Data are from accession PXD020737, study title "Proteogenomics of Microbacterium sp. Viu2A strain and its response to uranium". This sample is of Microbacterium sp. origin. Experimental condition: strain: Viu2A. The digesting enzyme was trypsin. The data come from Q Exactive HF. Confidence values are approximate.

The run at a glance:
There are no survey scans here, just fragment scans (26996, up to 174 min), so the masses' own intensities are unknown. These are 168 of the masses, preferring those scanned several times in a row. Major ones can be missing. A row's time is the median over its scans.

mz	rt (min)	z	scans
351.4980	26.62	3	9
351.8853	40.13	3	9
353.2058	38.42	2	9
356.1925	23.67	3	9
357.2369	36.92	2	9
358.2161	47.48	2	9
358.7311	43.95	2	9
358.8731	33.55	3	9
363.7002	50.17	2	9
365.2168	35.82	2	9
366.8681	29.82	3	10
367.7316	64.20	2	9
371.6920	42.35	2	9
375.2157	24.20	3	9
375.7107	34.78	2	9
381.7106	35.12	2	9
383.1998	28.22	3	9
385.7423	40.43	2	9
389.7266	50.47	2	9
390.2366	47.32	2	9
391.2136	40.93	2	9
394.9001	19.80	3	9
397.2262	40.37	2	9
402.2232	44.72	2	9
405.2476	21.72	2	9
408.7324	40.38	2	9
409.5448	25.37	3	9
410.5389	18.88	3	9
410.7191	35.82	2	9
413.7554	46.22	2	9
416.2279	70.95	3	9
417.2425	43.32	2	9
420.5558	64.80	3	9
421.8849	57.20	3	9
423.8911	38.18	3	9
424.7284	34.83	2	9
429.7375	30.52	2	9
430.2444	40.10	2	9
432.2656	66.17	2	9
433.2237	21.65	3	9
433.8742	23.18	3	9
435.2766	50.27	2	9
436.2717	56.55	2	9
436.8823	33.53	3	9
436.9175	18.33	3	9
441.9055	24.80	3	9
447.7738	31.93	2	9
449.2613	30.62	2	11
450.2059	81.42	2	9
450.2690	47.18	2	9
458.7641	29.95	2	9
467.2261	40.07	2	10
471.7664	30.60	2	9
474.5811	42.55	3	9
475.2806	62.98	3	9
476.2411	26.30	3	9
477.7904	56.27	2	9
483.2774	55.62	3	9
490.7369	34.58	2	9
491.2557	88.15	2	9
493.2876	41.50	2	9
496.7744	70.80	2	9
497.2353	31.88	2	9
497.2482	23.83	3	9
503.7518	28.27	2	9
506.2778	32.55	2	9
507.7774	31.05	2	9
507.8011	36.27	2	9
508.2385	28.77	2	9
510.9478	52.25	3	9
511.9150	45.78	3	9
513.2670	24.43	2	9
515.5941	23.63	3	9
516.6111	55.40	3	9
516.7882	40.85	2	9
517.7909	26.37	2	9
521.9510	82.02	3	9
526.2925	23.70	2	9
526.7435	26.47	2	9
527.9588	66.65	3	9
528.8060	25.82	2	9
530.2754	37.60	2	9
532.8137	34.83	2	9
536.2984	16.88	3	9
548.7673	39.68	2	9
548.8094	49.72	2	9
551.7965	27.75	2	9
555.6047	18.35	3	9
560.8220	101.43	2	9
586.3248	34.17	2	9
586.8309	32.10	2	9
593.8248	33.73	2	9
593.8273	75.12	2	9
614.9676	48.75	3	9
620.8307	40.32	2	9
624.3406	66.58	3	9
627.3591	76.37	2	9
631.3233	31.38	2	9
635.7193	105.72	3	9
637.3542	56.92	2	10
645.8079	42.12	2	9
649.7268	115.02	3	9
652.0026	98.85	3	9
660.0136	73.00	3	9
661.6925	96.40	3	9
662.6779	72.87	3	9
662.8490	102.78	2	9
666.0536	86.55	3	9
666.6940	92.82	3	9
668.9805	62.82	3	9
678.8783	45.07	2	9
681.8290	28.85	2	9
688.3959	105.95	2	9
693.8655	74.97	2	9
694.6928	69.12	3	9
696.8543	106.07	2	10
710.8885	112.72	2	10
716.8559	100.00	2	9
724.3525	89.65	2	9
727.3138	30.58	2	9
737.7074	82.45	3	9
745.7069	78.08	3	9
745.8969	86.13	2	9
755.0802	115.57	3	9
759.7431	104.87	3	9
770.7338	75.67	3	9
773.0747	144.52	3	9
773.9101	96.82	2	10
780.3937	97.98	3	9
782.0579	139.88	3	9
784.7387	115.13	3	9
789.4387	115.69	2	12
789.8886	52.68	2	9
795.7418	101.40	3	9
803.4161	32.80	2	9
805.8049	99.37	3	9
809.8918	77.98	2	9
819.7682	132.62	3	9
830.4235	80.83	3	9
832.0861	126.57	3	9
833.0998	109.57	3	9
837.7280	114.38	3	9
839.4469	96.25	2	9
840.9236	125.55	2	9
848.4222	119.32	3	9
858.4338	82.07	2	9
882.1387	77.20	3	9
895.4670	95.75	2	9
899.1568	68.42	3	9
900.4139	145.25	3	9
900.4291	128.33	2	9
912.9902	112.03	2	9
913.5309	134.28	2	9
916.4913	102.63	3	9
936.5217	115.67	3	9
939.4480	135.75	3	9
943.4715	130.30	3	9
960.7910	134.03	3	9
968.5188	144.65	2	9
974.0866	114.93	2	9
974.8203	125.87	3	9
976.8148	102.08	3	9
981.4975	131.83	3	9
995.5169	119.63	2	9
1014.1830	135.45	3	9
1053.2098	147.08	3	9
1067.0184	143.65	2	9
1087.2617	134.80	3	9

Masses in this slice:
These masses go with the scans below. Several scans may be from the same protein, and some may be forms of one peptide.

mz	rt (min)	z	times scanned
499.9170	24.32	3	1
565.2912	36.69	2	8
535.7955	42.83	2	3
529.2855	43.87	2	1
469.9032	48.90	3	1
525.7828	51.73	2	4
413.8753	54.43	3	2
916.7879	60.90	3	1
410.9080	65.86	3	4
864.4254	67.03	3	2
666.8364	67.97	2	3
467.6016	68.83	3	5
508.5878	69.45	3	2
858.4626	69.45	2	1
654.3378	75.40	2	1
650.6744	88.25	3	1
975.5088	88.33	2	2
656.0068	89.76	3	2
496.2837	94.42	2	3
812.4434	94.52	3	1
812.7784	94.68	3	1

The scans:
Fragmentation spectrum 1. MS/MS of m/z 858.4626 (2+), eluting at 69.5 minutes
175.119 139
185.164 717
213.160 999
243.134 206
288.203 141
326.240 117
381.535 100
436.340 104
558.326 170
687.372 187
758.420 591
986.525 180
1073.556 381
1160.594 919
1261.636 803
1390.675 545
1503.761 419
Proposed sequence: IVIETSSEVAEGNVIR - 99%
Source protein: non-specific serine/threonine protein kinase (MLI01_01260, A0A4Y4B0H0, Microbacterium maritypicum)
Explained peaks:
213.160  b2
1160.594  y11
1261.636  y12
185.164  a2
758.420  y7
1390.675  y13
1503.761  y14
1073.556  y10
243.134  int(IE)
687.372  y6
986.525  y9
558.326  y5
288.203  y2
175.119  y1
326.240  b3

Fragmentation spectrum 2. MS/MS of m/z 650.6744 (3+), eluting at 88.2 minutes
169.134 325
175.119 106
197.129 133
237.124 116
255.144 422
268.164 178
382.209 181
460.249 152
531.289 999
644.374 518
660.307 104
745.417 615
Proposed sequence: YTQNGLPVANFTIASTPR - 90%
Source protein: Single-stranded DNA-binding protein (NMQ05_17920, A0ACD4B6E4, Microbacterium maritypicum)
Explained peaks:
531.289  y5
745.417  y7
644.374  y6
255.144  y2-NH3
169.134  int(PV-CO)
382.209  int(NGLP)
268.164  int(GLP)
460.249  y4
197.129  int(PV)
237.124  a2
175.119  y1
660.307  b6-NH3

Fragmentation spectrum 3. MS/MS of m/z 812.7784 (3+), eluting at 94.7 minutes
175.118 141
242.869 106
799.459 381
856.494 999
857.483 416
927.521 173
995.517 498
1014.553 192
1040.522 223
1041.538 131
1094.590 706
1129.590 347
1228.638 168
Proposed sequence: VLTSHTDIAGVIVDSAGPSIVVER picked at isotope +1 - 90%
Source protein: SseB family protein (F6W70_14340, A0AAD3X1I2, Microbacterium maritypicum)
Explained peaks:
856.494  y8
1094.590  b11
995.517  b10
799.459  y7
1129.590  y11
1014.553  y10
927.521  y9
1228.638  y12
175.118  y1

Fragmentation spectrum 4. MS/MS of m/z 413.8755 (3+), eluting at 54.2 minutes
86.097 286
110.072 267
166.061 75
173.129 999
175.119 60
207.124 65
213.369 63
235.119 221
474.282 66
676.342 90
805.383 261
Proposed sequence: SLPHESDWIR - 90%
Source protein: Folate-binding protein (NMQ05_13730, A0ACD4B3J0, Microbacterium maritypicum)
Explained peaks:
173.129  a2
86.097  L/I immonium
110.072  H immonium
805.383  y6
235.119  int(PH)
676.342  y5
474.282  y3
207.124  int(PH-CO)
175.119  y1

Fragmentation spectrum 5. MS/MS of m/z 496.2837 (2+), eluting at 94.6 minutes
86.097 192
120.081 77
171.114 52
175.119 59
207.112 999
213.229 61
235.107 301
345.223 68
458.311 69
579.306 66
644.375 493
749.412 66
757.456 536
Proposed sequence: SFLGELGIR - 99%
Source protein: Chorismate synthase (aroC, A0AAJ5VEA1, Microbacterium maritypicum)
Explained peaks:
207.112  a2
757.456  y7
644.375  y6
235.107  b2
86.097  L/I immonium
120.081  F immonium
458.311  y4
345.223  y3
175.119  y1
171.114  int(LG)

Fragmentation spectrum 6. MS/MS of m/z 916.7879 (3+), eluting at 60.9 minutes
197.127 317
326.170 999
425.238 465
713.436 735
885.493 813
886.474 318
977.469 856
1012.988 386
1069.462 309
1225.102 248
Proposed sequence: AVEPVEVAPAPTSNADEAN(+0.98)GDAPLTRR - 55%; alternatively none of these - 45%
Source protein: Uncharacterized protein (F6W70_09800, A0AAD4A032, Microbacterium maritypicum), if the peptide is right
Explained peaks:
326.170  int(VEP)
977.469  y19^2
885.493  y8
713.436  y6
425.238  int(VEPV)
1012.988  y20^2
197.127  int(PV)
1225.102  y24^2

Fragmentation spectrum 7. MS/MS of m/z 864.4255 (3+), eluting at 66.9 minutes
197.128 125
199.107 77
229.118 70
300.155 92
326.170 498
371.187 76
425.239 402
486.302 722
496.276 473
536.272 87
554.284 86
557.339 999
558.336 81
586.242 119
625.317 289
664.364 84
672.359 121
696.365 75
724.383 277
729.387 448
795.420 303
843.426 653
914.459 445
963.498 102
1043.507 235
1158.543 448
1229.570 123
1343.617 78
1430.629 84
Proposed sequence: AVEPVEVAPAPTSNADEANGDAPLTR - 99%
Source protein: Uncharacterized protein (F6W70_09800, A0AAD4A032, Microbacterium maritypicum)
Explained peaks:
557.339  y5
486.302  y4
843.426  y8
326.170  int(VEP)
496.276  b5
729.387  y7
1158.543  y11
914.459  y9
425.239  int(VEPV)
795.420  b8
625.317  b6
724.383  b7
1043.507  y10
197.128  int(PV)
1229.570  y12
672.359  y6
586.242  int(PTSNAD)
963.498  b10
300.155  b3
1430.629  y14
1343.617  y13
199.107  int(PT)
229.118  int(VE)

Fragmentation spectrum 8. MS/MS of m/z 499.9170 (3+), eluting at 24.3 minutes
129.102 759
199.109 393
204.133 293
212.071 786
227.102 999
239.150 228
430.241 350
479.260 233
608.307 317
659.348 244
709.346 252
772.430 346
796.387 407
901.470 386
Proposed sequence: QKLNAM(+15.99)STEFQGK - 90%
Source protein: Amidophosphoribosyltransferase (purF, A0A4Y4B4J9, Microbacterium maritypicum)
Explained peaks:
129.102  y1-H2O
796.387  y7
608.307  y5
204.133  y2
709.346  y6
479.260  y4
239.150  b2-H2O

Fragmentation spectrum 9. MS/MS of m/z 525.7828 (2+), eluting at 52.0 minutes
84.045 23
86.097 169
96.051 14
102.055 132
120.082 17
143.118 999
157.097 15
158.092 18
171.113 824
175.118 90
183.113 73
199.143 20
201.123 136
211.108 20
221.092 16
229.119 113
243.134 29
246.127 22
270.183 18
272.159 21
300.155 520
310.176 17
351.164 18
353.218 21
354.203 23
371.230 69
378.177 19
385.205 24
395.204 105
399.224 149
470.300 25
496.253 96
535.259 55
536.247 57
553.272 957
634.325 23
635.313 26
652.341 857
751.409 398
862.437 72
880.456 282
Proposed sequence: GLEVVGTGYR - 99%
Source protein: Large ribosomal subunit protein uL6 (rplF, A0AAD3X3L4, Microbacterium maritypicum)
Explained peaks:
143.118  a2
553.272  y5
652.341  y6
171.113  b2
300.155  b3
751.409  y7
880.456  y8
86.097  L/I immonium
399.224  b4
201.123  int(EV-CO)
102.055  E immonium
229.119  int(EV)
395.204  y3
496.253  y4
175.118  y1
862.437  y8-H2O
371.230  a4
536.247  y5-NH3
535.259  y5-H2O
243.134  int(LE)
635.313  y6-NH3
385.205  int(EVVG)
634.325  y6-H2O
84.045  E-H2O immonium
272.159  a3
199.143  int(VV)
211.108  int(EV-H2O)
378.177  y3-NH3
158.092  y1-NH3
221.092  int(GY)
157.097  int(VG)

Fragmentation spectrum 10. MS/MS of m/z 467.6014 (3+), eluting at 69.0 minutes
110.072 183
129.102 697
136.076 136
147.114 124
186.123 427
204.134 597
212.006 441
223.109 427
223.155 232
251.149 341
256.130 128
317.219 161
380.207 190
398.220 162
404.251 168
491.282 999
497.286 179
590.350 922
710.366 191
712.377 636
Proposed sequence: HIFVTGGVVSSLGK - 99%
Source protein: CTP synthase (NMQ05_06785, A0ACD4B9K5, Microbacterium maritypicum)
Explained peaks:
491.282  y5
590.350  y6
129.102  y1-H2O
712.377  b7
204.134  y2
186.123  y2-H2O
251.149  b2
223.155  a2
380.207  b3-H2O
110.072  H immonium
497.286  b4
404.251  y4
398.220  b3
317.219  y3
147.114  y1

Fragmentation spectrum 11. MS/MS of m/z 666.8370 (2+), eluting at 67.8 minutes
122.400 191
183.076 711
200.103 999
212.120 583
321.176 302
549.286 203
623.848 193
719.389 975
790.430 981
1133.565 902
Proposed sequence: AQDDLAGLDLSSK - 90%
Source protein: non-specific serine/threonine protein kinase (MLI01_01260, A0A4Y4B0H0, Microbacterium maritypicum)
Explained peaks:
200.103  b2
790.430  y8
719.389  y7
1133.565  y11
183.076  b2-NH3
321.176  y3
549.286  y5

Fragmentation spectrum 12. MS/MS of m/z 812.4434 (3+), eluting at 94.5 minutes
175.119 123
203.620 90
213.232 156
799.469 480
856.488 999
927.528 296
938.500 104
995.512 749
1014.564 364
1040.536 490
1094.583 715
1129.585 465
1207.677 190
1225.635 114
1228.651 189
Proposed sequence: VLTSHTDIAGVIVDSAGPSIVVER - 90%
Source protein: SseB family protein (F6W70_14340, A0AAD3X1I2, Microbacterium maritypicum)
Explained peaks:
856.488  y8
995.512  b10
1094.583  b11
799.469  y7
1129.585  y11
1014.564  y10
927.528  y9
1207.677  b12
1228.651  y12
175.119  y1
938.500  b9

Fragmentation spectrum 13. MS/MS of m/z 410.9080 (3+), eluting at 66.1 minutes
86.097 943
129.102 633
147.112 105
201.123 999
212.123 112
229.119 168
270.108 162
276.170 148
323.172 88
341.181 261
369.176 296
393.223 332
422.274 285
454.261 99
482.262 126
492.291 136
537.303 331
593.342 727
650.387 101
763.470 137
Proposed sequence: VPDGVLIDFKK - 99%
Source protein: Ribonuclease J (rnj, A0A4Y4BDZ1, Microbacterium maritypicum)
Explained peaks:
86.097  L/I immonium
129.102  y1-H2O
537.303  y4
369.176  b4
422.274  y3
341.181  a4
270.108  int(PDG)
763.470  y6
482.262  int(PDGVL)
147.112  y1
650.387  y5

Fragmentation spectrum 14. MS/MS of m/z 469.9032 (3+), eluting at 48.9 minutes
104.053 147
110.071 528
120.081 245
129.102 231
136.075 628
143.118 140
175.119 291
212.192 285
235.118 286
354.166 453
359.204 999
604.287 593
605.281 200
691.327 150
Proposed sequence: HPHVYGINMPSR - 90%
Source protein: Amidophosphoribosyltransferase (purF, A0A4Y4B4J9, Microbacterium maritypicum)
Explained peaks:
359.204  y3
136.075  Y immonium
604.287  y5
110.071  H immonium
354.166  b3-H2O
175.119  y1
235.118  b2
691.327  b6
104.053  M immonium

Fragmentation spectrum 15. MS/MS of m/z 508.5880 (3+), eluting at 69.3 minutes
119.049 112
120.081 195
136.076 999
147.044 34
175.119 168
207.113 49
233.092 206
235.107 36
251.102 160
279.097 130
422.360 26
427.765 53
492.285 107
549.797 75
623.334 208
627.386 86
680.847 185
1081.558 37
Proposed sequence: YDFDEARPILER - 99%
Source protein: Chorismate synthase (aroC, A0AAJ5VEA1, Microbacterium maritypicum)
Explained peaks:
136.076  Y immonium
623.334  y10^2
120.081  F immonium
680.847  y11^2
175.119  y1
251.102  a2
279.097  b2
492.285  y8^2
627.386  y5
549.797  y9^2
427.765  y7^2
1081.558  y9-NH3

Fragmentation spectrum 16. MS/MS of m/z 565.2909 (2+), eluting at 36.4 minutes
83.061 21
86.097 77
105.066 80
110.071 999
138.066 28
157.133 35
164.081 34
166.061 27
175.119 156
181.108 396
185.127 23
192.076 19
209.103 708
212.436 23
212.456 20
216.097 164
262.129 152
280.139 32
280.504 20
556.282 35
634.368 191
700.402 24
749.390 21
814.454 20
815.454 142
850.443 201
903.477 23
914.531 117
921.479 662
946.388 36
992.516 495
Proposed sequence: HAATDQFALR - 99%
Source protein: Isopeptide-forming domain-containing fimbrial protein (F6W70_16090, A0AAD3WZC3, Microbacterium maritypicum)
Explained peaks:
110.071  H immonium
209.103  b2
921.479  y8
992.516  y9
181.108  a2
850.443  y7
634.368  y5
175.119  y1
262.129  b3-H2O
86.097  L/I immonium
556.282  prec-H2O^2
157.133  int(AL-CO)
280.139  b3
185.127  int(AL)
903.477  y8-H2O
749.390  y6

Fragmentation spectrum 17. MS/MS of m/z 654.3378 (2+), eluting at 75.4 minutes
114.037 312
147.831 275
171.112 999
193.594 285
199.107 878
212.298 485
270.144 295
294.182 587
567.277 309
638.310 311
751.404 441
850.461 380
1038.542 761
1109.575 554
Proposed sequence: TPAGMVLATGDFK - 99%
Source protein: Ribonuclease J (rnj, A0A4Y4BDZ1, Microbacterium maritypicum)
Explained peaks:
171.112  a2
199.107  b2
1038.542  y10
294.182  y2
1109.575  y11
751.404  y7
850.461  y8
638.310  y6
567.277  y5
270.144  b3

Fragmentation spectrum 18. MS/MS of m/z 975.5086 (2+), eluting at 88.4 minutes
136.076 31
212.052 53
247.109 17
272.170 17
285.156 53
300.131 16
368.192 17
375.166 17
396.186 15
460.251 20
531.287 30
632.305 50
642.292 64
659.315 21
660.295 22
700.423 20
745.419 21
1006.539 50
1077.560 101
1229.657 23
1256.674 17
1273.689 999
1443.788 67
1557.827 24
The same neutral mass as scan 2, in a different charge state and at about the same time. Shared peaks include that scan's y4, y5 and y7.
Proposed sequence: YTQNGLPVANFTIASTPR - 99%
Source protein: Single-stranded DNA-binding protein (NMQ05_17920, A0ACD4B6E4, Microbacterium maritypicum)
Explained peaks:
1273.689  y12
1077.560  y10
1443.788  y14
285.156  int(NGL)
1006.539  y9
136.076  Y immonium
531.287  y5
1557.827  y15
660.295  b6-NH3
745.419  y7
659.315  b6-H2O
460.251  y4
375.166  b3-H2O
247.109  b2-H2O
1256.674  y12-NH3
272.170  y2
300.131  int(QNG)

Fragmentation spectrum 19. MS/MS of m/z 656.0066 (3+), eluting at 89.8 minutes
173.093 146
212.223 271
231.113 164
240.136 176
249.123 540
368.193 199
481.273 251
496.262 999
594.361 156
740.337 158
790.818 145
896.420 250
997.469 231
Proposed sequence: EFPAAQILVTGVEDPHSR - 60%; alternatively none of these - 40%
Source protein: Dipeptidase (NMQ05_07270, A0ACD4B9U6, Microbacterium maritypicum), if the peptide is right
Explained peaks:
496.262  y4
249.123  a2
481.273  int(PAAQI)
896.420  y8
997.469  y9
368.193  int(PAAQ)
240.136  int(PAA)
740.337  y6
594.361  int(PAAQIL)

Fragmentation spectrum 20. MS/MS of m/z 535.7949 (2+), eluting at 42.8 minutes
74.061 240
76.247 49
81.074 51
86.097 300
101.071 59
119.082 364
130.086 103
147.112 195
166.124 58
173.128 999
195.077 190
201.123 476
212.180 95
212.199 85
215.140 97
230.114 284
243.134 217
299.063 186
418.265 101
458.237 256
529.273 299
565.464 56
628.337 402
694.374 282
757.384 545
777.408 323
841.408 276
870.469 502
Proposed sequence: TVIEVAGPER - 99%
Source protein: Folate-binding protein (NMQ05_13730, A0ACD4B3J0, Microbacterium maritypicum)
Explained peaks:
173.128  a2
757.384  y7
870.469  y8
201.123  b2
628.337  y6
86.097  L/I immonium
529.273  y5
458.237  y4
74.061  a1
243.134  int(IE)
215.140  int(IE-CO)

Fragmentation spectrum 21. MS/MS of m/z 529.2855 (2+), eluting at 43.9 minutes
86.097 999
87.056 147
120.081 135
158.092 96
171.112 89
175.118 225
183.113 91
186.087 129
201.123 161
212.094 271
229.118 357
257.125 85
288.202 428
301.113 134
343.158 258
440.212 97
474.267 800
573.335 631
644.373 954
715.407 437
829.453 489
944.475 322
Proposed sequence: LDNAAVGELR - 99%
Source protein: Putative polyprenyl synthetase (MLI01_10950, A0A4Y4B729, Microbacterium maritypicum)
Explained peaks:
86.097  L/I immonium
644.373  y6
474.267  y4
573.335  y5
829.453  y8
715.407  y7
288.202  y2
229.118  b2
944.475  y9
343.158  b3
175.118  y1
201.123  a2
87.056  N immonium
301.113  int(DNA)
186.087  int(NA)
158.092  y1-NH3
171.112  int(AV)
257.125  int(NAA)

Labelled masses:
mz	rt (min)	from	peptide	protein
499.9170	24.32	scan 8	QKLNAM(+15.99)STEFQGK	purF
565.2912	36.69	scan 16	HAATDQFALR	Isopeptide-forming domain-containing fimbrial protein (A0AAD3WZC3)
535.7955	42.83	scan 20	TVIEVAGPER	Folate-binding protein (A0ACD4B3J0)
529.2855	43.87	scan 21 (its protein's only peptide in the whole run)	LDNAAVGELR	Putative polyprenyl synthetase (A0A4Y4B729) (rests on one peptide)
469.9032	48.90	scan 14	HPHVYGINMPSR	purF
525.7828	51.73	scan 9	GLEVVGTGYR	rplF
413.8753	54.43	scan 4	SLPHESDWIR	Folate-binding protein (A0ACD4B3J0)
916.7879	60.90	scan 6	AVEPVEVAPAPTSNADEAN(+0.98)GDAPLTRR (uncertain)	Uncharacterized protein (A0AAD4A032), if the peptide is right
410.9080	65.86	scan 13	VPDGVLIDFKK	rnj
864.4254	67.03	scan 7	AVEPVEVAPAPTSNADEANGDAPLTR	Uncharacterized protein (A0AAD4A032)
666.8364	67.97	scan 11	AQDDLAGLDLSSK	non-specific serine/threonine protein kinase (A0A4Y4B0H0)
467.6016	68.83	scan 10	HIFVTGGVVSSLGK	CTP synthase (A0ACD4B9K5)
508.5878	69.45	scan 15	YDFDEARPILER	aroC
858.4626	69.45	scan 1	IVIETSSEVAEGNVIR	non-specific serine/threonine protein kinase (A0A4Y4B0H0)
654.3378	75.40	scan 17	TPAGMVLATGDFK	rnj
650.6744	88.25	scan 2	YTQNGLPVANFTIASTPR	Single-stranded DNA-binding protein (A0ACD4B6E4)
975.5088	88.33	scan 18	YTQNGLPVANFTIASTPR	Single-stranded DNA-binding protein (A0ACD4B6E4)
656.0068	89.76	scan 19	EFPAAQILVTGVEDPHSR (uncertain)	Dipeptidase (A0ACD4B9U6), if the peptide is right
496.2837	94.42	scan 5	SFLGELGIR	aroC
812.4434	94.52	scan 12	VLTSHTDIAGVIVDSAGPSIVVER	SseB family protein (A0AAD3X1I2)
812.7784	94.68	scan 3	VLTSHTDIAGVIVDSAGPSIVVER picked at isotope +1	SseB family protein (A0AAD3X1I2)

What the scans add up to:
- Scans 1 and 11: 2 peptides of non-specific serine/threonine protein kinase (MLI01_01260, A0A4Y4B0H0, Microbacterium maritypicum). These scans cover residues 379-407 of its 562 residues.
- Scans 4 and 20: 2 peptides of Folate-binding protein (NMQ05_13730, A0ACD4B3J0, Microbacterium maritypicum). These scans cover residues 43-52 and 234-243 of its 376 residues.
- Scans 5 and 15: 2 peptides of Chorismate synthase (aroC, A0AAJ5VEA1, Microbacterium maritypicum). These scans cover residues 123-134 and 152-160 of its 409 residues.
- Scans 8 and 14: 2 peptides of Amidophosphoribosyltransferase (purF, A0A4Y4B4J9, Microbacterium maritypicum). These scans cover residues 355-367 and 408-419 of its 490 residues.
- Scans 13 and 17: 2 peptides of Ribonuclease J (rnj, A0A4Y4BDZ1, Microbacterium maritypicum). These scans cover residues 160-172 and 281-291 of its 558 residues.